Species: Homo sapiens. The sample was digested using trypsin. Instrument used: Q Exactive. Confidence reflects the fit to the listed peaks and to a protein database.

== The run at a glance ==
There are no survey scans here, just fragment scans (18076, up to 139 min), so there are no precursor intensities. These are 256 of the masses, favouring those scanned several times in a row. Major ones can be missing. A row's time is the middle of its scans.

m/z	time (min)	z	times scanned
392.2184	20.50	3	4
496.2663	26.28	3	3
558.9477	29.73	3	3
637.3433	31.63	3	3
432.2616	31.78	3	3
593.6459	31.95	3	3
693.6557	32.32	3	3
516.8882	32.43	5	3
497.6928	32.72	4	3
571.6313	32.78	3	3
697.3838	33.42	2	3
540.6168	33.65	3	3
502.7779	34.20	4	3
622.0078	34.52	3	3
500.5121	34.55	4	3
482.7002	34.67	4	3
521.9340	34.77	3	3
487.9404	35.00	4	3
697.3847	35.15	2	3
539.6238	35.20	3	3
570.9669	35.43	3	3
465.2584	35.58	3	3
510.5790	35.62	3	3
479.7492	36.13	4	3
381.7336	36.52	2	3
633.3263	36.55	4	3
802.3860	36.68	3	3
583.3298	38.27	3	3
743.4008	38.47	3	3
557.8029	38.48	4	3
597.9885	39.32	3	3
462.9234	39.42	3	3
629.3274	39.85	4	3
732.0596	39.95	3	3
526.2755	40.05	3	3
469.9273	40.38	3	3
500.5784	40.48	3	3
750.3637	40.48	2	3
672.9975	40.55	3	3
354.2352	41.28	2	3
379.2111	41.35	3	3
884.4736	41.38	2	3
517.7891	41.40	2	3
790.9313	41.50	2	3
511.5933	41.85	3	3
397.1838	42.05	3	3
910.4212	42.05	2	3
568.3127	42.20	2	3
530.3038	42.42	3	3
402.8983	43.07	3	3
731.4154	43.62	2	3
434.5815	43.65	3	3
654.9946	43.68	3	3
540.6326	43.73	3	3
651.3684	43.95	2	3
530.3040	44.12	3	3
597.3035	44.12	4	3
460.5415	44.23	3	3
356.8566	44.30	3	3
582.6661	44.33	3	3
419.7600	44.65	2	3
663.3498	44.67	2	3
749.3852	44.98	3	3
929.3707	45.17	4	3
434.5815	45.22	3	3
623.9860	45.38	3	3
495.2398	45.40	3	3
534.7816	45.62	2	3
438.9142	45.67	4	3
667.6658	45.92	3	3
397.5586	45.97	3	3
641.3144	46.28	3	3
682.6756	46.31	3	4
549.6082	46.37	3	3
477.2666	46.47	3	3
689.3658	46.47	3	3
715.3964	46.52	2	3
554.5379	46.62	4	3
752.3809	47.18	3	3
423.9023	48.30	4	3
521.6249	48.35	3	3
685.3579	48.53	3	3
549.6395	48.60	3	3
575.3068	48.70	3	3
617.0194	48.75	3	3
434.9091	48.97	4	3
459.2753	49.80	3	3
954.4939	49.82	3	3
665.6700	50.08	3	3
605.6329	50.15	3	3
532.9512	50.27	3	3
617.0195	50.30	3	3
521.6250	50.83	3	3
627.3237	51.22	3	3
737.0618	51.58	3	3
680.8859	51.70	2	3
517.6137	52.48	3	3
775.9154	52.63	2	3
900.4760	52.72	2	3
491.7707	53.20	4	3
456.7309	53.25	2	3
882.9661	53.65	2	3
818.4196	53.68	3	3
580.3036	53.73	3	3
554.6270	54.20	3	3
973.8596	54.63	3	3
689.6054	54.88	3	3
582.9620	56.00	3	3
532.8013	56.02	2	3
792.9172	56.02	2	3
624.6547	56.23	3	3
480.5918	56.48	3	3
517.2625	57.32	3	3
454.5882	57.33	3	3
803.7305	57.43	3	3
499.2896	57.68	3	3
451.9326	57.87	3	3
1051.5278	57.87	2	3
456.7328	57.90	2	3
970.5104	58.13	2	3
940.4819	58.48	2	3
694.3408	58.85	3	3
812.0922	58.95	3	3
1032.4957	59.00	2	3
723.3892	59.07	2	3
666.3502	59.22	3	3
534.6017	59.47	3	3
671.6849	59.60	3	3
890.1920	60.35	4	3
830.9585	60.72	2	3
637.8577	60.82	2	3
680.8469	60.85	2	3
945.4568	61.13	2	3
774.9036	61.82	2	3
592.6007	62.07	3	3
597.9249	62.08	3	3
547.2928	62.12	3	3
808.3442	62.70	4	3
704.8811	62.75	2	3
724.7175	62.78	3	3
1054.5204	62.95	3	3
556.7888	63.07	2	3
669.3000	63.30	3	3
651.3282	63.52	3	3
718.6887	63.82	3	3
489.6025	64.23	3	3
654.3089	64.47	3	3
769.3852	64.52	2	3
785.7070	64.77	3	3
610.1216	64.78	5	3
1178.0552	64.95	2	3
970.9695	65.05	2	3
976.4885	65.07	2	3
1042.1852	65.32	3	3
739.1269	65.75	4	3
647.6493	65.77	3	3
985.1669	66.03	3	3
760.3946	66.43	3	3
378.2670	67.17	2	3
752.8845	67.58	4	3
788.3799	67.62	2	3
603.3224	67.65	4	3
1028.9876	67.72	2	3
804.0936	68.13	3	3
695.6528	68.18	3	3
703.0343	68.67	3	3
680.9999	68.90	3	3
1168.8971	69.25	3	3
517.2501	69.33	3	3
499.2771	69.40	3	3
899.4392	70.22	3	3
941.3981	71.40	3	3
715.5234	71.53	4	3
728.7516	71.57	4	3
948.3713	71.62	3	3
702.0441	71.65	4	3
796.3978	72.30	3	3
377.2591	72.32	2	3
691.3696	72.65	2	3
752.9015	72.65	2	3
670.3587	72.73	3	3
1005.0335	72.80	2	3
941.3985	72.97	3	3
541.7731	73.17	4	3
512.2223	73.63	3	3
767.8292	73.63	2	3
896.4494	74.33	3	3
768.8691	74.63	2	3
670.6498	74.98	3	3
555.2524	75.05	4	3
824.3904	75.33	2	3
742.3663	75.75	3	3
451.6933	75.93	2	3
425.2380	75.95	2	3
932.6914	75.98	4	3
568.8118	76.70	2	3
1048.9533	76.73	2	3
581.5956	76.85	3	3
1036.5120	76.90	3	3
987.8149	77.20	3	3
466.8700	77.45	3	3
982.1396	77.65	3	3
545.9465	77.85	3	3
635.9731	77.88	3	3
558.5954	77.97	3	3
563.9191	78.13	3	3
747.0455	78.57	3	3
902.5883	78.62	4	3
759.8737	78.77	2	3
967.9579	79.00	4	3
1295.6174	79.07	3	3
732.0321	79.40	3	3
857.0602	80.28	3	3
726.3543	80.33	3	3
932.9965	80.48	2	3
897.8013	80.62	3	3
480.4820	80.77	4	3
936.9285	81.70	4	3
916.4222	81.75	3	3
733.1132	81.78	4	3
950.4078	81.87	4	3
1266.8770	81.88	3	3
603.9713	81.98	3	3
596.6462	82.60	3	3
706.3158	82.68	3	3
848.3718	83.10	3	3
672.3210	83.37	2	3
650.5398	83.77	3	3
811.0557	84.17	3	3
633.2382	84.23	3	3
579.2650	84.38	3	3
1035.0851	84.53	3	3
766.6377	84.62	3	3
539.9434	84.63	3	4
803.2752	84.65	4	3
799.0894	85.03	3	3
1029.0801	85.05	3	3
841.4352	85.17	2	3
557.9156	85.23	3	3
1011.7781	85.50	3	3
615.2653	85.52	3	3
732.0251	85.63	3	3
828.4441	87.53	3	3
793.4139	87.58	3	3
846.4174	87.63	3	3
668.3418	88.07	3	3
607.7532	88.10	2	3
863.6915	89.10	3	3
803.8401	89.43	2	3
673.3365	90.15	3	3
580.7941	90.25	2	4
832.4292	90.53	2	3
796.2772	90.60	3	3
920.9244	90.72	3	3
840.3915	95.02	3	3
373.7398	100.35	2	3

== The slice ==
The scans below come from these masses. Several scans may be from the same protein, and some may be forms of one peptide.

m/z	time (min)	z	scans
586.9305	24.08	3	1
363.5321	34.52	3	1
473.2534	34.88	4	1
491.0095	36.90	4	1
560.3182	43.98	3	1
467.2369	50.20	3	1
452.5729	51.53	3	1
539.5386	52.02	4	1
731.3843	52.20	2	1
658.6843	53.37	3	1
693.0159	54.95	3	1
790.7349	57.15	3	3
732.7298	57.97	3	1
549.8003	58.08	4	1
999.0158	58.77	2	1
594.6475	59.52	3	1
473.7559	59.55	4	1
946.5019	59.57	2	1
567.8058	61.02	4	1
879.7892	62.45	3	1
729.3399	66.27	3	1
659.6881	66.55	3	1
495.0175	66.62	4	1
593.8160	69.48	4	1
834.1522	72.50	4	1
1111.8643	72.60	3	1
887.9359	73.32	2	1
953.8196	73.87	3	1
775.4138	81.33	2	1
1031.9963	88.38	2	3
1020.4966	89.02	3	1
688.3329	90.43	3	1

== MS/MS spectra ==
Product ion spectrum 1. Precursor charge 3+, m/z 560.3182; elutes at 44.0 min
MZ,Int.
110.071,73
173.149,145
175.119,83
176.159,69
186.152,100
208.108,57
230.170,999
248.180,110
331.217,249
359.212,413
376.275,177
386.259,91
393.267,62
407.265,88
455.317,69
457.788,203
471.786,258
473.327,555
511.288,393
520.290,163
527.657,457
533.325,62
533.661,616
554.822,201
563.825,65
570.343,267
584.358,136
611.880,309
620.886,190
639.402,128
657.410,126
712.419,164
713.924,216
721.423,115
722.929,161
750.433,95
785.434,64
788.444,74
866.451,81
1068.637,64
Sequence: (+229.16)-EPK(+229.16)EPS(+79.97)PK(+229.16) 99%
Matched peaks: {"230.170": "cleaved tag", "473.327": "y2", "527.657": "precursor-H3PO4+++", "359.212": "b1", "611.880": "y7-H3PO4++", "471.786": "b4++", "331.217": "a1", "554.822": "b6-H3PO4++", "376.275": "y1", "584.358": "internal PK(+229.16)E", "639.402": "y4-H3PO4", "407.265": "b3++", "455.317": "y2-H2O"}

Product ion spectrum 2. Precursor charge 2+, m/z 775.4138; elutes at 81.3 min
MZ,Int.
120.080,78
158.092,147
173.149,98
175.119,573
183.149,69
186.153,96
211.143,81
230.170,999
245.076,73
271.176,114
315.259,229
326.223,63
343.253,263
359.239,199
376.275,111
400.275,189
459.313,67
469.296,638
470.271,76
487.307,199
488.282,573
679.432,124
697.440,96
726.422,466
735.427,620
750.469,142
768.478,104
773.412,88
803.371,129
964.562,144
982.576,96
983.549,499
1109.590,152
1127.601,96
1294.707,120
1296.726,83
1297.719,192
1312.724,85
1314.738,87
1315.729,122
Sequence: (+229.16)-LGS(+79.97)PLAVDEALR 99%
Matched peaks: {"230.170": "cleaved tag", "469.296": "b3-H3PO4", "488.282": "y4", "175.119": "y1", "983.549": "y9", "726.422": "precursor-H3PO4++", "343.253": "b1", "315.259": "a1", "359.239": "y3", "400.275": "b2", "1109.590": "y11-H3PO4", "158.092": "y1-NH3", "964.562": "b8-H3PO4", "750.469": "b6-H3PO4", "679.432": "b5-H3PO4", "271.176": "y2-NH3", "773.412": "y7", "211.143": "internal PL", "470.271": "y4-H2O", "245.076": "internal DE", "183.149": "internal PL-CO"}

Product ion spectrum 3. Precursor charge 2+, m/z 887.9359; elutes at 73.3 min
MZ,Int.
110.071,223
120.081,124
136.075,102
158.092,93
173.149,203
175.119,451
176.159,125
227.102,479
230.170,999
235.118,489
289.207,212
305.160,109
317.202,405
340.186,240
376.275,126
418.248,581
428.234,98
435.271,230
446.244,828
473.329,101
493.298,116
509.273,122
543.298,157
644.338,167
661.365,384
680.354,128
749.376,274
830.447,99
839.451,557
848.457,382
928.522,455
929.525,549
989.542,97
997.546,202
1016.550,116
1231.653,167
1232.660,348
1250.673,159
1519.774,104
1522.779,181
Sequence: (+229.16)-SEPHS(+79.97)PGIPEIFR 99%
Matched peaks: {"230.170": "cleaved tag", "446.244": "b2", "418.248": "a2", "235.118": "internal PH", "227.102": "internal EP", "928.522": "y8", "175.119": "y1", "317.202": "b1", "661.365": "y5", "749.376": "b5-H3PO4", "340.186": "internal IPE", "435.271": "y3", "110.071": "immonium H", "289.207": "a1", "997.546": "y9-H3PO4", "1231.653": "y11-H3PO4", "644.338": "y5-NH3", "543.298": "b3", "680.354": "b4", "120.081": "immonium F", "305.160": "y2-NH3", "428.234": "b2-H2O", "158.092": "y1-NH3"}

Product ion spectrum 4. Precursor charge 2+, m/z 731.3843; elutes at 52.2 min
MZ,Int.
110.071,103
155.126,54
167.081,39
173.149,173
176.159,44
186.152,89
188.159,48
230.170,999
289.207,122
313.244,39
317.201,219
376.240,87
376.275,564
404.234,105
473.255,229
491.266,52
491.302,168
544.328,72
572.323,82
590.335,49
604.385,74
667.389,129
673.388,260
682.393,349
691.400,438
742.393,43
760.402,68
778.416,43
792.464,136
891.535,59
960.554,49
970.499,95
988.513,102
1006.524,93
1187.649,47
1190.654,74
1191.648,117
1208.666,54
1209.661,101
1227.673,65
Sequence: (+229.16)-SSS(+79.97)VTSIDK(+229.16) 75%; else (+229.16)-SSSVTS(+79.97)IDK(+229.16) 10%; else (+229.16)-SSSVT(+79.97)SIDK(+229.16) 10%
Matched peaks, assuming the first: {"230.170": "cleaved tag", "376.275": "y1", "682.393": "precursor-H3PO4++", "473.255": "b3-H3PO4", "317.201": "b1", "491.302": "y2", "792.464": "y5", "289.207": "a1", "404.234": "b2", "988.513": "b8-H3PO4", "376.240": "a2", "572.323": "b4-H3PO4", "604.385": "y3", "760.402": "b6-H3PO4", "891.535": "y6", "960.554": "y7-H3PO4"}

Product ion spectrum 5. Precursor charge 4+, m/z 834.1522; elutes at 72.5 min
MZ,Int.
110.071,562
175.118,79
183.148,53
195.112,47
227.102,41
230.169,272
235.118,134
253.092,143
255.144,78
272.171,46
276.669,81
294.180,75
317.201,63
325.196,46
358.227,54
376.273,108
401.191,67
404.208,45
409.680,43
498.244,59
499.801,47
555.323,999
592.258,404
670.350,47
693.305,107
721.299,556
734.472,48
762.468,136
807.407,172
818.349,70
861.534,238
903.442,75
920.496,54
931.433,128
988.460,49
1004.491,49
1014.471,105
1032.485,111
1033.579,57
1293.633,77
Sequence: (+229.16)-SC(+57.02)DEPLTPPPHS(+79.97)PTSM(+15.99)LQLIHDPVSPR 70%; else (+229.16)-SC(+57.02)DEPLTPPPHSPTS(+79.97)M(+15.99)LQLIHDPVSPR 15%; else (+229.16)-SC(+57.02)DEPLTPPPHSPT(+79.97)SM(+15.99)LQLIHDPVSPR 10%
Matched peaks, assuming the first: {"555.323": "y5", "110.071": "immonium H", "721.299": "b4", "592.258": "b3", "230.169": "cleaved tag", "807.407": "y7", "253.092": "internal HD", "235.118": "internal PH", "931.433": "b6", "1032.485": "b7", "693.305": "a4", "1014.471": "b7-H2O", "175.118": "y1", "255.144": "y2-NH3", "903.442": "a6", "818.349": "b5", "317.201": "b1", "1033.579": "y9", "920.496": "y8", "1004.491": "a7", "670.350": "y6", "195.112": "internal PP", "272.171": "y2", "404.208": "y7++", "227.102": "internal EP"}

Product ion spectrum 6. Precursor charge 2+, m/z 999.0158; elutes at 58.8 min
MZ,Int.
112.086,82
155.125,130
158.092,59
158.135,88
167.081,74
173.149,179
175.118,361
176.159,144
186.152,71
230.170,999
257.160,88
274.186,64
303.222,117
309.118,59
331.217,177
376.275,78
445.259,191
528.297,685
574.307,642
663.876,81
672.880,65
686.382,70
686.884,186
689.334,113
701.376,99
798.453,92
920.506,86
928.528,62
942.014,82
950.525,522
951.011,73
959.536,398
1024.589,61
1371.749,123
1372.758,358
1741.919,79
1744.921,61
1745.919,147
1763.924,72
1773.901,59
Sequence: (+229.16)-TNT(+79.97)PVK(+229.16)EDWNVR 99%
Matched peaks: {"230.170": "cleaved tag", "528.297": "b3-H3PO4", "574.307": "y4", "175.118": "y1", "445.259": "b2", "331.217": "b1", "1371.749": "y9", "303.222": "a1", "689.334": "y5", "798.453": "internal PVK(+229.16)ED", "257.160": "y2-NH3", "112.086": "immonium R-NH3", "686.382": "y9++", "274.186": "y2", "158.092": "y1-NH3"}

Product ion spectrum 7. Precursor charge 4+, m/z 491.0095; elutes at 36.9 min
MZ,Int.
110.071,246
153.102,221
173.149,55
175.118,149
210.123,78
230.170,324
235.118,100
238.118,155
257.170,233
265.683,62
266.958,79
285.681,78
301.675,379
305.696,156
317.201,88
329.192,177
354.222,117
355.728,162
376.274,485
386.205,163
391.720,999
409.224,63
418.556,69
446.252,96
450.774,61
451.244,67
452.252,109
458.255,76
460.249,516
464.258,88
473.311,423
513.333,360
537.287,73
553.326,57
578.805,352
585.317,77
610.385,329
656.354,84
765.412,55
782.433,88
Sequence: (+229.16)-SPRPDHPGT(+79.97)PPHK(+229.16) 99%
Matched peaks: {"391.720": "b5++", "460.249": "b6++", "376.274": "y1", "513.333": "y2", "578.805": "b9-H3PO4++", "610.385": "y3", "230.170": "cleaved tag", "110.071": "immonium H", "257.170": "y2++", "305.696": "y3++", "354.222": "y4++", "235.118": "internal HP", "317.201": "b1", "782.433": "b5", "285.681": "b3++", "537.287": "b8++", "451.244": "b6-H2O++", "553.326": "b3-NH3", "765.412": "b5-NH3"}

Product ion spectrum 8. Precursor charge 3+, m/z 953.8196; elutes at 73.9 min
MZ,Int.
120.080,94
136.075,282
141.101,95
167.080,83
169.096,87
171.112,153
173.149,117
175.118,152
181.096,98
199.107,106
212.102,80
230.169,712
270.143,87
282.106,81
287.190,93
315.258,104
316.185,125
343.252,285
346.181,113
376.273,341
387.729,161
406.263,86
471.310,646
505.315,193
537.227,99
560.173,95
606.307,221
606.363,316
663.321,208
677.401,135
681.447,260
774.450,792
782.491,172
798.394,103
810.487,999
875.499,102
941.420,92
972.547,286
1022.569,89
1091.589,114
Sequence: (+229.16)-IQPLEPDS(+79.97)PTGLSENPTPATEK(+229.16) 90%; else (+229.16)-IQPLEPDSPTGLS(+79.97)ENPTPATEK(+229.16) 5%
Matched peaks, assuming the first: {"810.487": "b5", "774.450": "y5", "230.169": "cleaved tag", "471.310": "b2", "376.273": "y1", "606.363": "y3", "972.547": "y7", "343.252": "b1", "681.447": "b4", "505.315": "y2", "782.491": "a5", "387.729": "y5++", "171.112": "internal GL", "677.401": "y4", "1091.589": "b8-H3PO4", "199.107": "internal PT", "315.258": "a1", "875.499": "y6", "181.096": "internal PT-H2O", "141.101": "internal PA-CO", "1022.569": "b7", "270.143": "internal TPA", "169.096": "internal PA", "212.102": "internal NP"}

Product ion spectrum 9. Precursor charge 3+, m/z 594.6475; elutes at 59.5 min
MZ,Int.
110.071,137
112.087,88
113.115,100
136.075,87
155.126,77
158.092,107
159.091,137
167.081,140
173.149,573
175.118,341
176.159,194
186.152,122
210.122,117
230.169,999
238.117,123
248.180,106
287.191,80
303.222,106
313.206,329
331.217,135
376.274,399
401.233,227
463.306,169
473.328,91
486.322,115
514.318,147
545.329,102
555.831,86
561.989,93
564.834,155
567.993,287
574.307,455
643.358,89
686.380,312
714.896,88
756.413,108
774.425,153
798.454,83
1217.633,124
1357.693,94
Against scan 6, the neutral mass is about 215.10 Da lighter. Shared peaks include that scan's y1, y4 and y9++.
Sequence: (+229.16)-T(+79.97)PVK(+229.16)EDWNVR 70%; else something unlisted 30%
Matched peaks: {"230.169": "cleaved tag", "574.307": "y4", "175.118": "y1", "686.380": "y9++", "159.091": "immonium W", "158.092": "y1-NH3", "561.989": "precursor-H3PO4+++", "112.087": "immonium R-NH3", "555.831": "b6-H3PO4++", "798.454": "internal PVK(+229.16)ED"}

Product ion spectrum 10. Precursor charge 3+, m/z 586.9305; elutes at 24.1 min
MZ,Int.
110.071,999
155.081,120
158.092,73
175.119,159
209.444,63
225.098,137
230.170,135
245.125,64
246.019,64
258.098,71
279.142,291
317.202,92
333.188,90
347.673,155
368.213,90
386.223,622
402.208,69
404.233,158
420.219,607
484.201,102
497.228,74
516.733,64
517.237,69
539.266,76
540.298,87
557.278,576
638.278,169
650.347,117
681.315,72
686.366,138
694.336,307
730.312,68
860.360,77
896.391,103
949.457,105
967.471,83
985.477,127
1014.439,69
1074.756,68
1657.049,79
Sequence: (+229.16)-SS(+79.97)PGAGPSDHHSASR 95%
Matched peaks: {"110.071": "immonium H", "386.223": "b2-H3PO4", "420.219": "y4", "557.278": "y5", "694.336": "y6", "279.142": "y5++", "638.278": "b4", "175.119": "y1", "347.673": "y6++", "225.098": "internal HS", "230.170": "cleaved tag", "155.081": "internal PG", "896.391": "y8", "484.201": "b2", "317.202": "b1", "333.188": "y3", "540.298": "b4-H3PO4", "967.471": "b9-H3PO4", "539.266": "y5-H2O", "497.228": "y9++", "158.092": "y1-NH3", "402.208": "y4-H2O", "517.237": "y10-H2O++ 13C", "516.733": "y10-H2O++", "245.125": "y2-NH3"}

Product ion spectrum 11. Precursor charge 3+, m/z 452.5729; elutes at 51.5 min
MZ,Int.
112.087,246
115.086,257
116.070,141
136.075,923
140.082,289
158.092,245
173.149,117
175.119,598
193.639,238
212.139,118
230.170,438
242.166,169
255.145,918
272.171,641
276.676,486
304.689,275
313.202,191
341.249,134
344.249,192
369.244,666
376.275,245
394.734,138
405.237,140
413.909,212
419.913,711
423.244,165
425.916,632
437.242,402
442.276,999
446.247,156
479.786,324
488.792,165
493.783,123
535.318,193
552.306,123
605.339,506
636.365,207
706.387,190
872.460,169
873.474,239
Sequence: (+229.16)-RPS(+79.97)TYGIPR 99%
Matched peaks: {"442.276": "y4", "136.075": "immonium Y", "255.145": "y2-NH3", "419.913": "precursor-H3PO4+++", "272.171": "y2", "175.119": "y1", "605.339": "y5", "276.676": "b3-H3PO4++", "230.170": "cleaved tag", "437.242": "b6-H3PO4++", "112.087": "immonium R-NH3", "158.092": "y1-NH3", "873.474": "b6-H3PO4", "193.639": "b1++", "706.387": "y6", "872.460": "y8-H3PO4", "242.166": "b2++", "493.783": "b7-H3PO4++"}

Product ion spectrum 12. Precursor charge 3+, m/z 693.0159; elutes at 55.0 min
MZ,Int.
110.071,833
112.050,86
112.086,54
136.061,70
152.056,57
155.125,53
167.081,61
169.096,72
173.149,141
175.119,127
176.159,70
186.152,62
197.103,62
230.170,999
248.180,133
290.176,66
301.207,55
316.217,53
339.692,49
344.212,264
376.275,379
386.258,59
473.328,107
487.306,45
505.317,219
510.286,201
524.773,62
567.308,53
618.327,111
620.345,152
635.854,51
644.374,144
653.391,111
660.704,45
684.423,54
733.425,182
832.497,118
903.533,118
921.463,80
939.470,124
Sequence: (+229.16)-NPS(+79.97)PASSSHAVLDEK(+229.16) 95%
Matched peaks: {"230.170": "cleaved tag", "110.071": "immonium H", "376.275": "y1", "344.212": "b1", "505.317": "y2", "510.286": "b3-H3PO4", "733.425": "y4", "620.345": "y3", "939.470": "b8-H3PO4", "832.497": "y5", "903.533": "y6", "169.096": "internal PA", "316.217": "a1", "487.306": "y2-H2O"}

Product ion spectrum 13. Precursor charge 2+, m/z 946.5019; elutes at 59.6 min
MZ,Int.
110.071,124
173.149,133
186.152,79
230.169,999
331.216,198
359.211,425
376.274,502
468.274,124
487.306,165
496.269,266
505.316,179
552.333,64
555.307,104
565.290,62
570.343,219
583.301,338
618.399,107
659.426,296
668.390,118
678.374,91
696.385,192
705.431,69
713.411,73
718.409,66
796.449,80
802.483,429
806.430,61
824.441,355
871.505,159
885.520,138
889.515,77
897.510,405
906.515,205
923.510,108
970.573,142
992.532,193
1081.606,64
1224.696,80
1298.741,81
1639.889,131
Sequence: (+229.16)-EHSLQVS(+79.97)PSLEK(+229.16) 99%
Matched peaks: {"230.169": "cleaved tag", "376.274": "y1", "802.483": "y5", "359.211": "b1", "897.510": "precursor-H3PO4++", "824.441": "b5", "583.301": "b3", "496.269": "b2", "331.216": "a1", "992.532": "b7-H3PO4", "696.385": "b4", "505.316": "y2", "487.306": "y2-H2O", "871.505": "y6-H3PO4", "970.573": "y7-H3PO4", "468.274": "a2", "110.071": "immonium H", "668.390": "a4", "923.510": "b6", "618.399": "y3", "555.307": "a3", "678.374": "b4-H2O", "1298.741": "y10-H3PO4", "796.449": "a5", "705.431": "y4", "718.409": "y11-H3PO4++", "565.290": "b3-H2O", "806.430": "b5-H2O"}

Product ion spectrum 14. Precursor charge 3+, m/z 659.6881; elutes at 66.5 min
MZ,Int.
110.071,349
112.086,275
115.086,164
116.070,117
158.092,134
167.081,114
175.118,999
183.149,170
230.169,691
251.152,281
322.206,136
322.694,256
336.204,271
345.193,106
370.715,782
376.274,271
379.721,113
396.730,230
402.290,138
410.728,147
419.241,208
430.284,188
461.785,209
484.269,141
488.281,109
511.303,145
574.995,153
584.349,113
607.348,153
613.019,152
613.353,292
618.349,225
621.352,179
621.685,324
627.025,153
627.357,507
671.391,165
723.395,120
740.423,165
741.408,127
Sequence: (+229.16)-DRLGS(+79.97)PLAVDEALRR 99%
Matched peaks: {"175.118": "y1", "370.715": "b5-H3PO4++", "230.169": "cleaved tag", "627.357": "y5-NH3", "251.152": "b2++", "112.086": "immonium R-NH3", "336.204": "b4++", "322.694": "y5++", "618.349": "b10-H3PO4++", "419.241": "b6-H3PO4++", "740.423": "b5-H3PO4", "627.025": "precursor-H3PO4+++", "511.303": "b8-H3PO4++", "484.269": "b2-NH3", "158.092": "y1-NH3", "345.193": "b1"}

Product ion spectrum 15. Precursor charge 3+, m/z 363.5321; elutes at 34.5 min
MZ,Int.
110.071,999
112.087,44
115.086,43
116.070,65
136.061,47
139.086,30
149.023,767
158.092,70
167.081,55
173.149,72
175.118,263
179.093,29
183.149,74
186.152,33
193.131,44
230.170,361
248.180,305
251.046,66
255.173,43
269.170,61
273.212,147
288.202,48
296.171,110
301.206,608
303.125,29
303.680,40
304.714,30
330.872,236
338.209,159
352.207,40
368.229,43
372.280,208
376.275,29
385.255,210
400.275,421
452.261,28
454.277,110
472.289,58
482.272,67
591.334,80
Sequence: (+229.16)-AVHS(+79.97)PIR 99%
Matched peaks: {"110.071": "immonium H", "301.206": "b1", "400.275": "b2", "230.170": "cleaved tag", "175.118": "y1", "330.872": "precursor-H3PO4+++", "385.255": "y3", "372.280": "a2", "273.212": "a1", "454.277": "y4-H3PO4", "296.171": "y5-H3PO4++", "591.334": "y5-H3PO4", "158.092": "y1-NH3", "269.170": "b3++", "288.202": "y2", "112.087": "immonium R-NH3", "193.131": "y3++", "368.229": "y3-NH3", "303.680": "b4-H3PO4++", "352.207": "b5-H3PO4++"}

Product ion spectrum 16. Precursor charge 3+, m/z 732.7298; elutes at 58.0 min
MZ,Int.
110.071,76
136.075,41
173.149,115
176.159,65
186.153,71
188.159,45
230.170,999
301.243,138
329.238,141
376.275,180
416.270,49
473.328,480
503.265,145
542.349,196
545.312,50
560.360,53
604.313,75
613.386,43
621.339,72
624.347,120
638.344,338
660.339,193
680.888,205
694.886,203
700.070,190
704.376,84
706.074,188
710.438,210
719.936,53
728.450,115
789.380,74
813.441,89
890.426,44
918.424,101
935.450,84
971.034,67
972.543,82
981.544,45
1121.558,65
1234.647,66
Sequence: (+229.16)-VSEDEEK(+229.16)LPAS(+79.97)PK(+229.16) 99%
Matched peaks: {"230.170": "cleaved tag", "473.328": "y2", "638.344": "b7++", "710.438": "y5-H3PO4", "694.886": "b8++", "542.349": "y3-H3PO4", "660.339": "b4", "700.070": "precursor-H3PO4+++", "376.275": "y1", "329.238": "b1", "301.243": "a1", "918.424": "b6", "813.441": "b11-H3PO4++", "789.380": "b5", "719.936": "y9-H3PO4++", "545.312": "b3", "416.270": "b2", "890.426": "a6", "613.386": "y4-H3PO4"}

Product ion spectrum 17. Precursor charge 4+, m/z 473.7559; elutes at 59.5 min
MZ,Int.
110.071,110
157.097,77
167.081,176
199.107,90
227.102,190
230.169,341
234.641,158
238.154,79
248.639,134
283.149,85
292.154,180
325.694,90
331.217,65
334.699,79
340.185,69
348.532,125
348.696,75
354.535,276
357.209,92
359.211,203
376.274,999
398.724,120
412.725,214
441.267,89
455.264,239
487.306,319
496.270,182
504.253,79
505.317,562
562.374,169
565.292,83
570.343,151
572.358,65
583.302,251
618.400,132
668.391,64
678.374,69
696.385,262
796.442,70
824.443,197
The same neutral mass as scan 13, at another charge and at about the same time. Shared peaks include that scan's b1, b2, b3, b4, b5, y1, y2 and y3.
Sequence: (+229.16)-EHSLQVS(+79.97)PSLEK(+229.16) 85%; else (+229.16)-EHSLQVSPS(+79.97)LEK(+229.16) 15%
Matched peaks, assuming the first: {"376.274": "y1", "505.317": "y2", "230.169": "cleaved tag", "487.306": "y2-H2O", "696.385": "b4", "583.302": "b3", "412.725": "b5++", "359.211": "b1", "824.443": "b5", "496.270": "b2", "292.154": "b3++", "248.639": "b2++", "618.400": "y3", "110.071": "immonium H", "283.149": "b3-H2O++", "565.292": "b3-H2O", "348.696": "b4++", "678.374": "b4-H2O", "331.217": "a1", "668.391": "a4"}

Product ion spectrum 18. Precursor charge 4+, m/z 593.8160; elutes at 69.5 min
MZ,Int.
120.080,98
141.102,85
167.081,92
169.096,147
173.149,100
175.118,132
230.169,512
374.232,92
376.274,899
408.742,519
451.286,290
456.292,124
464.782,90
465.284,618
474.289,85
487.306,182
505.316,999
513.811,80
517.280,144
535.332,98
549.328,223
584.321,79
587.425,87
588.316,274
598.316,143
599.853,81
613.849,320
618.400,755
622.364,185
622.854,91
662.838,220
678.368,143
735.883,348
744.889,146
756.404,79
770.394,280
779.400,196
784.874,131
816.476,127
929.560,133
Sequence: (+229.16)-K(+229.16)C(+57.02)S(+79.97)LPAEEDSVLEK(+229.16) 99%
Matched peaks: {"505.316": "y2", "376.274": "y1", "618.400": "y3", "465.284": "b4-H3PO4++", "408.742": "b3-H3PO4++", "230.169": "cleaved tag", "735.883": "b9-H3PO4++", "613.849": "b7-H3PO4++", "549.328": "b6-H3PO4++", "662.838": "b7++", "779.400": "b10-H3PO4++", "487.306": "y2-H2O", "169.096": "internal PA", "678.368": "b8-H3PO4++", "598.316": "b6++", "929.560": "b4-H3PO4", "784.874": "b9++", "816.476": "b3-H3PO4", "374.232": "b2++", "587.425": "b1", "141.102": "internal PA-CO", "513.811": "b5-H3PO4++"}

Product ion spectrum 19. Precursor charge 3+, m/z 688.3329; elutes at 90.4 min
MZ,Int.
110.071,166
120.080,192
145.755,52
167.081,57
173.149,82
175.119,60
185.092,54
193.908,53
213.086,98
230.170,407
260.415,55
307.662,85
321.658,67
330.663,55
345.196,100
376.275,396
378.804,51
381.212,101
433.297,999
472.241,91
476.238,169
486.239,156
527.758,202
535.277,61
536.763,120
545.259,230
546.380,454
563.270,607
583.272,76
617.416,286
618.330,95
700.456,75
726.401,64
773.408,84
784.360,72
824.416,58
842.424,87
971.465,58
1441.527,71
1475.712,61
Sequence: (+229.16)-DMSPLS(+79.97)ETEM(+15.99)ALGK(+229.16) 95%
Matched peaks: {"433.297": "y2", "563.270": "b3", "546.380": "y3", "230.170": "cleaved tag", "376.275": "y1", "617.416": "y4", "545.259": "b3-H2O", "476.238": "b2", "345.196": "b1", "842.424": "b6-H3PO4", "773.408": "b5", "700.456": "y5-CH4SO", "535.277": "a3", "971.465": "b7-H3PO4", "167.081": "internal SP-H2O", "185.092": "internal SP"}

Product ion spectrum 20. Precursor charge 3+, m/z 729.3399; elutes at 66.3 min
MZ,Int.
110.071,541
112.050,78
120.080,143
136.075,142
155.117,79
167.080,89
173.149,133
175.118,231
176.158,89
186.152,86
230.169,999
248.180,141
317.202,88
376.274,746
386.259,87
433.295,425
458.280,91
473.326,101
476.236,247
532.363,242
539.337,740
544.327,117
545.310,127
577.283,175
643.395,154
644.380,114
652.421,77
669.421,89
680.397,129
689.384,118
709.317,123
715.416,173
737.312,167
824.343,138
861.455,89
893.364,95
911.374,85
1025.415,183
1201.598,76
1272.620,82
Sequence: (+229.16)-MDTC(+57.02)SSNLNNS(+79.97)IYK(+229.16) picked at isotope +1 85%; else (+229.16)-MDTC(+57.02)SSNLN(+0.98)NS(+79.97)IYK(+229.16) 5%; else (+229.16)-MDTC(+57.02)SSNLNN(+0.98)S(+79.97)IYK(+229.16) 5%
Matched peaks, assuming the first: {"230.169": "cleaved tag", "376.274": "y1", "539.337": "y2", "476.236": "b2", "1025.415": "b7", "577.283": "b3", "737.312": "b4", "136.075": "immonium Y", "824.343": "b5", "709.317": "a4", "893.364": "b6-H2O", "911.374": "b6", "652.421": "y3"}

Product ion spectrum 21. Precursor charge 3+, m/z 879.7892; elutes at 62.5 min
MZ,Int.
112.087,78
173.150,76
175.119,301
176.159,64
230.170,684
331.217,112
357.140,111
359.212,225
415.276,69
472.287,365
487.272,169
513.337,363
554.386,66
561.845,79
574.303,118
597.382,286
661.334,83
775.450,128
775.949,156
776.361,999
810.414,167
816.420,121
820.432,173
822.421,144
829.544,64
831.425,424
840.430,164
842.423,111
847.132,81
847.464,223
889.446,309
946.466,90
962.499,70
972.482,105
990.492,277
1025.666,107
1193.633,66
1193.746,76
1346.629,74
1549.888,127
Sequence: (+229.16)-EQSSDLTPSGDVS(+79.97)PVK(+229.16)PLSR 99%
Matched peaks: {"776.361": "b5", "230.170": "cleaved tag", "472.287": "y4", "513.337": "y7++", "889.446": "b6", "175.119": "y1", "597.382": "y9-H3PO4++", "990.492": "b7", "359.212": "b1", "847.464": "precursor-H3PO4+++ 13C", "487.272": "b2", "775.949": "y13-H3PO4++ 13C", "775.450": "y13-H3PO4++", "1549.888": "y13-H3PO4", "574.303": "b3", "331.217": "a1", "357.140": "internal PSGD", "1025.666": "y7", "972.482": "b7-H2O", "661.334": "b4", "847.132": "precursor-H3PO4+++", "112.087": "immonium R-NH3", "1193.746": "y9-H3PO4", "1346.629": "b11", "962.499": "a7", "415.276": "y5++", "554.386": "internal PVK(+229.16)", "829.544": "y5"}

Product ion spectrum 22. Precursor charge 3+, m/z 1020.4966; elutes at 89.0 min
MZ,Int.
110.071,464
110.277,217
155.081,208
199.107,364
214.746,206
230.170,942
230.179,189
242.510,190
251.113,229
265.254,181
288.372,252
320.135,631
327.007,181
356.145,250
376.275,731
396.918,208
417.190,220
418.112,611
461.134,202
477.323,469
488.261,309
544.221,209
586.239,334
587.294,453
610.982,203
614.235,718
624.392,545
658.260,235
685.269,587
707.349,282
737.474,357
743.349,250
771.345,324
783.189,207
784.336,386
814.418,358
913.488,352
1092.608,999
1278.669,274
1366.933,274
Sequence: (+42.01)-AHS(+79.97)PVAVQVPGM(+15.99)QNNIADPEELFTK(+229.16) 99%
Matched peaks: {"1092.608": "y7", "230.170": "cleaved tag", "376.275": "y1", "614.235": "b5", "320.135": "b3-H3PO4", "418.112": "b3", "685.269": "b6", "624.392": "y3", "477.323": "y2", "110.071": "immonium H", "587.294": "b6-H3PO4", "784.336": "b7", "814.418": "b8-H3PO4", "737.474": "y4", "913.488": "b9-H3PO4", "586.239": "a5", "1278.669": "y9", "356.145": "internal PEE", "658.260": "internal PGM(+15.99)QNN", "251.113": "b2", "417.190": "b4-H3PO4", "544.221": "internal PGM(+15.99)QN", "155.081": "internal PG"}

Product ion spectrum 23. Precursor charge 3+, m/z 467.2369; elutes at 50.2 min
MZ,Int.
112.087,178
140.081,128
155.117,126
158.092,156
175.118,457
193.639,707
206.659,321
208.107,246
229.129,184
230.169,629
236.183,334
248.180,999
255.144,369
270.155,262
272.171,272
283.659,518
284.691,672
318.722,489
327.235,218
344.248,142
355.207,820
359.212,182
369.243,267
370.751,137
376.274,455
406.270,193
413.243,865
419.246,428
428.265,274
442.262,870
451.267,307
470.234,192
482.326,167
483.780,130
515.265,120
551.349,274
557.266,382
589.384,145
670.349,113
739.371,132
Sequence: (+229.16)-RIS(+79.97)LSDM(+15.99)PR 85%; else (+229.16)-RISLS(+79.97)DM(+15.99)PR 15%
Matched peaks, assuming the first: {"442.262": "b6-H3PO4++", "355.207": "y3-CH4SO", "193.639": "b1++", "284.691": "b3-H3PO4++", "230.169": "cleaved tag", "175.118": "y1", "557.266": "y5-CH4SO", "255.144": "y2-NH3", "272.171": "y2", "470.234": "y4-CH4SO", "112.087": "immonium R-NH3", "482.326": "b2-NH3", "158.092": "y1-NH3", "670.349": "y6-CH4SO"}

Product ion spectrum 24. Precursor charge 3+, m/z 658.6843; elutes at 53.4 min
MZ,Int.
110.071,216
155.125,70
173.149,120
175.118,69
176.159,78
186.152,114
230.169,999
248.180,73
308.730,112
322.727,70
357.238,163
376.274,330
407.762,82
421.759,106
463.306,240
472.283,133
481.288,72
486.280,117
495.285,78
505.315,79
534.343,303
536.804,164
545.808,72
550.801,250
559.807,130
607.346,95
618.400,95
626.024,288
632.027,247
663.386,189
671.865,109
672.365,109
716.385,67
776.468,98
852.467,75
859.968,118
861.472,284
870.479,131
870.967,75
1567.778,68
Sequence: (+229.16)-GK(+229.16)S(+79.97)EEELEASK(+229.16) 99%
Matched peaks: {"230.169": "cleaved tag", "376.274": "y1", "534.343": "y3", "626.024": "precursor-H3PO4+++", "550.801": "b6-H3PO4++", "463.306": "y2", "663.386": "y4", "357.238": "b3-H3PO4++", "486.280": "b5-H3PO4++", "672.365": "b8-H3PO4++ 13C", "671.865": "b8-H3PO4++", "421.759": "b4-H3PO4++", "776.468": "y5", "607.346": "b7-H3PO4++", "322.727": "b2++"}

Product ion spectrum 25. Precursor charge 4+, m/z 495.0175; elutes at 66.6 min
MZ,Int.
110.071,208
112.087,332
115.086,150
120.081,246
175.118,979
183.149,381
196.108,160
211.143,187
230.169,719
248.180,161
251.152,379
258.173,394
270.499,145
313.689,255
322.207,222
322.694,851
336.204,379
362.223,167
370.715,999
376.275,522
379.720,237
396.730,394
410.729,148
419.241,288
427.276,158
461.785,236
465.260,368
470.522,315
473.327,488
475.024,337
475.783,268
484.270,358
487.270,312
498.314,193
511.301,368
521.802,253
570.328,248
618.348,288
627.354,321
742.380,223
Same neutral mass as scan 14, in a different charge state and at about the same time. Shared peaks include scan 14's b2++, b4++, y1 and y5++.
Sequence: (+229.16)-DRLGS(+79.97)PLAVDEALRR 99%
Matched peaks: {"370.715": "b5-H3PO4++", "175.118": "y1", "322.694": "y5++", "230.169": "cleaved tag", "258.173": "y4++", "183.149": "internal PL-CO", "336.204": "b4++", "251.152": "b2++", "465.260": "y8++", "511.301": "b8-H3PO4++", "484.270": "b2-NH3", "112.087": "immonium R-NH3", "627.354": "y5-NH3", "470.522": "precursor-H3PO4++++", "419.241": "b6-H3PO4++", "618.348": "b10-H3PO4++", "475.783": "b7-H3PO4++", "313.689": "y5-H2O++", "521.802": "y9++", "570.328": "y10++", "742.380": "y6-NH3", "498.314": "y4-NH3", "211.143": "internal PL", "427.276": "y3-NH3"}

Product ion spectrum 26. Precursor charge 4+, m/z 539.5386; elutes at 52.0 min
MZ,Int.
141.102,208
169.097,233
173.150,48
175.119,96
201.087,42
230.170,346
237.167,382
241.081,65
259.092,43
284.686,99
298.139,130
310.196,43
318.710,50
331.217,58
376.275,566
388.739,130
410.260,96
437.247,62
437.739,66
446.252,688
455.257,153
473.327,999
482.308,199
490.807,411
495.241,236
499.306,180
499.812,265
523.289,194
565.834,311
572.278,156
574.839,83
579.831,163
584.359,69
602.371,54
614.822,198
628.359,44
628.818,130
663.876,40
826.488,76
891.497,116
Sequence: (+229.16)-IHRAS(+79.97)DPGLPAEEPK(+229.16) 99%
Matched peaks: {"473.327": "y2", "446.252": "b6-H3PO4++", "376.275": "y1", "237.167": "y2++", "230.170": "cleaved tag", "495.241": "b6++", "169.097": "internal PA", "141.102": "internal PA-CO", "523.289": "b8-H3PO4++", "579.831": "b9-H3PO4++", "572.278": "b8++", "388.739": "b5-H3PO4++", "298.139": "internal PAE", "628.818": "b9++", "891.497": "b6-H3PO4", "584.359": "y3-H2O", "241.081": "internal EE-H2O", "602.371": "y3", "318.710": "b3++", "628.359": "b10-H3PO4++", "310.196": "b3-NH3++", "259.092": "internal EE", "201.087": "internal AE", "663.876": "b11-H3PO4++"}

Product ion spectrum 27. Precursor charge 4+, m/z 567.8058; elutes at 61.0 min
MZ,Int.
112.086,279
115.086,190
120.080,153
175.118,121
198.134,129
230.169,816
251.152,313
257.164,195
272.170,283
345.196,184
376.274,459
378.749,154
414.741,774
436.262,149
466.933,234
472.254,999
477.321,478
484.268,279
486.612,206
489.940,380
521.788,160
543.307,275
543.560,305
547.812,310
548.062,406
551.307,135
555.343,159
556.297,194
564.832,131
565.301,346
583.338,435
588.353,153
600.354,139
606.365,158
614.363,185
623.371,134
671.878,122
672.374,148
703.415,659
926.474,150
Sequence: (+229.16)-DRVLDDVSIRS(+79.97)PETK(+229.16) 85%; else (+229.16)-DRVLDDVS(+79.97)IRSPETK(+229.16) 10%
Matched peaks, assuming the first: {"472.254": "b6++", "230.169": "cleaved tag", "414.741": "b5++", "703.415": "y4", "477.321": "y2", "376.274": "y1", "583.338": "b3-NH3", "565.301": "b8++", "251.152": "b2++", "543.560": "precursor-H3PO4++++ 13C", "112.086": "immonium R-NH3", "484.268": "b2-NH3", "543.307": "precursor-H3PO4++++", "466.933": "b10+++", "556.297": "b8-H2O++", "614.363": "y9-H3PO4++", "345.196": "b1", "521.788": "b7++", "606.365": "y3", "588.353": "y3-H2O", "926.474": "b6-NH3", "672.374": "y10-H3PO4++ 13C", "564.832": "y8-H3PO4++", "671.878": "y10-H3PO4++"}

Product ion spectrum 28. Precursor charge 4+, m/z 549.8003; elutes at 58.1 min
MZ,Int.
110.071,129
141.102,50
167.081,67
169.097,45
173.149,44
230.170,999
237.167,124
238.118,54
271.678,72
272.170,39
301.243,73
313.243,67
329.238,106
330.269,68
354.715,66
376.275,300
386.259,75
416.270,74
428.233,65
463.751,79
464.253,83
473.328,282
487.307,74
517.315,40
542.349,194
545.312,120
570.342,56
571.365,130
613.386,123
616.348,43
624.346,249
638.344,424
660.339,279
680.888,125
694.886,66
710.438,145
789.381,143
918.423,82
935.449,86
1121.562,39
The same neutral mass as scan 16, in a different charge state and at about the same time. The peaks in common include scan 16's b3, b4, b5, b6, b7++, b8++, y1 and y2.
Sequence: (+229.16)-VSEDEEK(+229.16)LPAS(+79.97)PK(+229.16) 99%
Matched peaks: {"230.170": "cleaved tag", "638.344": "b7++", "376.275": "y1", "473.328": "y2", "660.339": "b4", "542.349": "y3-H3PO4", "710.438": "y5-H3PO4", "789.381": "b5", "237.167": "y2++", "613.386": "y4-H3PO4", "545.312": "b3", "329.238": "b1", "918.423": "b6", "487.307": "internal EK(+229.16)", "416.270": "b2", "301.243": "a1", "271.678": "y3-H3PO4++", "694.886": "b8++", "141.102": "internal PA-CO", "169.097": "internal PA", "616.348": "internal EEK(+229.16)", "517.315": "a3"}

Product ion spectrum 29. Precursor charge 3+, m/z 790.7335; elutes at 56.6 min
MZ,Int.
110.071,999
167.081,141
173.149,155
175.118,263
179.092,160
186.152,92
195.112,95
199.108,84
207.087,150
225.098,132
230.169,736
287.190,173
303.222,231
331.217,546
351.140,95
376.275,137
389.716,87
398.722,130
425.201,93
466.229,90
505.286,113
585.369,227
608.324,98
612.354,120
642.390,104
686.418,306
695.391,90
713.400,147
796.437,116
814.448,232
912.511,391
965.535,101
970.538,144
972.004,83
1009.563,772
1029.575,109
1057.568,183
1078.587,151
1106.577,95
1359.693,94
Sequence: (+229.16)-TPPSTTVGSHS(+79.97)PPETPVLTR 99%
Matched peaks: {"110.071": "immonium H", "1009.563": "y9", "230.169": "cleaved tag", "331.217": "b1", "912.511": "y8", "686.418": "y6", "175.118": "y1", "814.448": "b6", "303.222": "a1", "585.369": "y5", "1057.568": "b9", "1078.587": "y10-H3PO4", "207.087": "internal SH-H2O", "713.400": "b5", "970.538": "b8", "225.098": "internal SH", "612.354": "b4", "796.437": "b6-H2O", "505.286": "y9++", "1029.575": "a9", "608.324": "y11-H3PO4++", "195.112": "internal PP", "1359.693": "y13-H3PO4", "425.201": "internal PPET", "695.391": "b5-H2O", "199.108": "internal TP"}

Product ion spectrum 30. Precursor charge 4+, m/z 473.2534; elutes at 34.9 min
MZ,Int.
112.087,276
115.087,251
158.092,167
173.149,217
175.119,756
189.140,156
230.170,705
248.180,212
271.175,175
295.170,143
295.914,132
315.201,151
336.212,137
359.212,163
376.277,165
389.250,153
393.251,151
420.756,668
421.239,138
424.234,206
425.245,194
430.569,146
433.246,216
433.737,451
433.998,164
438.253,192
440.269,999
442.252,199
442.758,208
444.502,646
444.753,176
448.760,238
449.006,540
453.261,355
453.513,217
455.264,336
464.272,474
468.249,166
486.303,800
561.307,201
Sequence: (+229.16)-ERRPDS(+79.97)PTRPTLR 95%
Matched peaks: {"486.303": "y4", "175.119": "y1", "230.170": "cleaved tag", "420.756": "y7++", "433.737": "b5-NH3++", "455.264": "y8-H3PO4++", "112.087": "immonium R-NH3", "448.760": "precursor-H3PO4++++", "433.246": "b5-H2O++", "442.758": "b5++ 13C", "561.307": "y10-H3PO4++", "442.252": "b5++", "271.175": "y2-NH3", "158.092": "y1-NH3", "359.212": "b1", "389.250": "y3", "295.170": "b5+++", "336.212": "b3++"}

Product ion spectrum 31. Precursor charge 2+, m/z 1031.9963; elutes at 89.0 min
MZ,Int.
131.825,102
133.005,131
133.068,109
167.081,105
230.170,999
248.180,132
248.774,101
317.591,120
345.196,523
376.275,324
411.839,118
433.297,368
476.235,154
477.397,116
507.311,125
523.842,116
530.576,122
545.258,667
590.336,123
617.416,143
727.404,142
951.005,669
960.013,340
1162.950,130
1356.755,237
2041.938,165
The same neutral mass as scan 19, in a different charge state. A modification may sit on another residue here, which would move the fragments between the two sites. Shared peaks include that scan's b1, b2, y1, y2 and y4.
Sequence: (+229.16)-DMS(+79.97)PLSETEM(+15.99)ALGK(+229.16) 90%
Matched peaks: {"230.170": "cleaved tag", "545.258": "b3-H3PO4", "345.196": "b1", "433.297": "y2", "376.275": "y1", "1356.755": "y11-CH4SO", "476.235": "b2", "617.416": "y4"}

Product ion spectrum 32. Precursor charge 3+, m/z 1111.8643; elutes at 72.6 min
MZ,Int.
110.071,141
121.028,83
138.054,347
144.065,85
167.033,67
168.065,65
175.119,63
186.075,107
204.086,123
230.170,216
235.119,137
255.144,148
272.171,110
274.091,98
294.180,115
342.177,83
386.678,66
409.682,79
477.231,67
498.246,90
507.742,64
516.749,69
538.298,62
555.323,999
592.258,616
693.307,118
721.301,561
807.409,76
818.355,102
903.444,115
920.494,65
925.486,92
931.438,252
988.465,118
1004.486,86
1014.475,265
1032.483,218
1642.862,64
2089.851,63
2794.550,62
Sequence: (+229.16)-SC(+57.02)DEPLTPPPHS(+79.97)PTSM(+15.99)LQLIHDPVSPR 50%; else (+229.16)-SC(+57.02)DEPLTPPPHSPTS(+79.97)M(+15.99)LQLIHDPVSPR 20%; else (+229.16)-SC(+57.02)DEPLTPPPHSPT(+79.97)SM(+15.99)LQLIHDPVSPR 15%
Matched peaks, assuming the first: {"555.323": "y5", "592.258": "b3", "721.301": "b4", "1014.475": "b7-H2O", "931.438": "b6", "1032.483": "b7", "230.170": "cleaved tag", "255.144": "y2-NH3", "110.071": "immonium H", "235.119": "internal PH", "693.307": "a4", "903.444": "a6", "272.171": "y2", "818.355": "b5", "1004.486": "a7", "342.177": "y3-NH3", "807.409": "y7", "477.231": "b2", "920.494": "y8", "175.119": "y1", "538.298": "y5-NH3"}

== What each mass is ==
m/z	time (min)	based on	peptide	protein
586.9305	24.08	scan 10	(+229.16)-SS(+79.97)PGAGPSDHHSASR	KDM2A
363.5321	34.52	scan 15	(+229.16)-AVHS(+79.97)PIR	MICAL3
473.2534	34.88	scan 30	(+229.16)-ERRPDS(+79.97)PTRPTLR	MICAL3
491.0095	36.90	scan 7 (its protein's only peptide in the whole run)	(+229.16)-SPRPDHPGT(+79.97)PPHK(+229.16)	WEE1 (rests on one peptide)
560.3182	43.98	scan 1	(+229.16)-EPK(+229.16)EPS(+79.97)PK(+229.16)	ZMYND8
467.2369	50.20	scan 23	(+229.16)-RIS(+79.97)LSDM(+15.99)PR (site uncertain)	ZMYND8
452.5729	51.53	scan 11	(+229.16)-RPS(+79.97)TYGIPR	GTF2I
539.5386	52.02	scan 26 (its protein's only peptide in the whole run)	(+229.16)-IHRAS(+79.97)DPGLPAEEPK(+229.16)	CAD (rests on one peptide)
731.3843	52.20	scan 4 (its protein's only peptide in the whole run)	(+229.16)-SSS(+79.97)VTSIDK(+229.16) (site uncertain)	STXBP5 (rests on one peptide)
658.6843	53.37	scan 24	(+229.16)-GK(+229.16)S(+79.97)EEELEASK(+229.16)	MICAL3
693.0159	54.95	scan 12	(+229.16)-NPS(+79.97)PASSSHAVLDEK(+229.16)	ZBTB21
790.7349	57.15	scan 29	(+229.16)-TPPSTTVGSHS(+79.97)PPETPVLTR	ZMYND8
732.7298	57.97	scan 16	(+229.16)-VSEDEEK(+229.16)LPAS(+79.97)PK(+229.16)	MICAL3
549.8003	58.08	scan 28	(+229.16)-VSEDEEK(+229.16)LPAS(+79.97)PK(+229.16)	MICAL3
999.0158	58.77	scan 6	(+229.16)-TNT(+79.97)PVK(+229.16)EDWNVR	GTF2I
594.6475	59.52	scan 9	(+229.16)-T(+79.97)PVK(+229.16)EDWNVR (uncertain)	GTF2I, if the peptide is right
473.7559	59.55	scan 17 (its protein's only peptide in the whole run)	(+229.16)-EHSLQVS(+79.97)PSLEK(+229.16) (site uncertain)	KIF20A (rests on one peptide)
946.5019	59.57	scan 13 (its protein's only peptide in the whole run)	(+229.16)-EHSLQVS(+79.97)PSLEK(+229.16)	KIF20A (rests on one peptide)
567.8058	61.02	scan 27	(+229.16)-DRVLDDVSIRS(+79.97)PETK(+229.16) (site uncertain)	BPTF
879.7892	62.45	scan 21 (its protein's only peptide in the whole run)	(+229.16)-EQSSDLTPSGDVS(+79.97)PVK(+229.16)PLSR	DGCR8 (rests on one peptide)
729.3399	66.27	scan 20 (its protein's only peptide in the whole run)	(+229.16)-MDTC(+57.02)SSNLNNS(+79.97)IYK(+229.16) picked at isotope +1	F2R (rests on one peptide)
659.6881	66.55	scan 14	(+229.16)-DRLGS(+79.97)PLAVDEALRR	MICAL3
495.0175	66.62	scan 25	(+229.16)-DRLGS(+79.97)PLAVDEALRR	MICAL3
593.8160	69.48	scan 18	(+229.16)-K(+229.16)C(+57.02)S(+79.97)LPAEEDSVLEK(+229.16)	MAP4
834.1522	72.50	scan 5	(+229.16)-SC(+57.02)DEPLTPPPHS(+79.97)PTSM(+15.99)LQLIHDPVSPR (site uncertain)	KDM2A
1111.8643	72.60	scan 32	(+229.16)-SC(+57.02)DEPLTPPPHS(+79.97)PTSM(+15.99)LQLIHDPVSPR (site uncertain)	KDM2A
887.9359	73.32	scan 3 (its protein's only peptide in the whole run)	(+229.16)-SEPHS(+79.97)PGIPEIFR	ZNF280C (rests on one peptide)
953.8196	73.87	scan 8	(+229.16)-IQPLEPDS(+79.97)PTGLSENPTPATEK(+229.16) (site uncertain)	ZBTB21
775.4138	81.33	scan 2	(+229.16)-LGS(+79.97)PLAVDEALR	MICAL3
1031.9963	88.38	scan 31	(+229.16)-DMS(+79.97)PLSETEM(+15.99)ALGK(+229.16)	MAP4
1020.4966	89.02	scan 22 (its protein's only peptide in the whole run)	(+42.01)-AHS(+79.97)PVAVQVPGM(+15.99)QNNIADPEELFTK(+229.16)	STK26 (rests on one peptide)
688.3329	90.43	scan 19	(+229.16)-DMSPLS(+79.97)ETEM(+15.99)ALGK(+229.16)	MAP4

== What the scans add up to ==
- Scans 1, 23 and 29: 3 peptides of MYND-type zinc finger-containing chromatin reader ZMYND8 (ZMYND8, Q9ULU4). These scans cover residues 423-431, 732-739 and 746-765 of its 1186 residues.
- Scans 2, 14, 15, 16, 24, 25, 28 and 30: 6 peptides of [F-actin]-monooxygenase MICAL3 (MICAL3, Q7RTP6). These scans cover residues 975-985, 1133-1145, 1218-1224, 1306-1320 and 1644-1656 of its 2002 residues.
- Scans 5, 10 and 32: 2 peptides of Lysine-specific demethylase 2A (KDM2A, Q9Y2K7). These scans cover residues 707-733 and 739-753 of its 1162 residues.
- Scans 6 and 11: 2 peptides of General transcription factor II-I (GTF2I, P78347). These scans cover residues 410-418 and 556-567 of its 998 residues. Scan 9 may belong here too.
- Scans 8 and 12: 2 peptides of Zinc finger and BTB domain-containing protein 21 (ZBTB21, Q9ULJ3). These scans cover residues 603-617 and 996-1017 of its 1066 residues.
- Scans 18, 19 and 31: 2 peptides of Microtubule-associated protein 4 (MAP4, P27816). These scans cover residues 505-518 and 634-647 of its 1152 residues.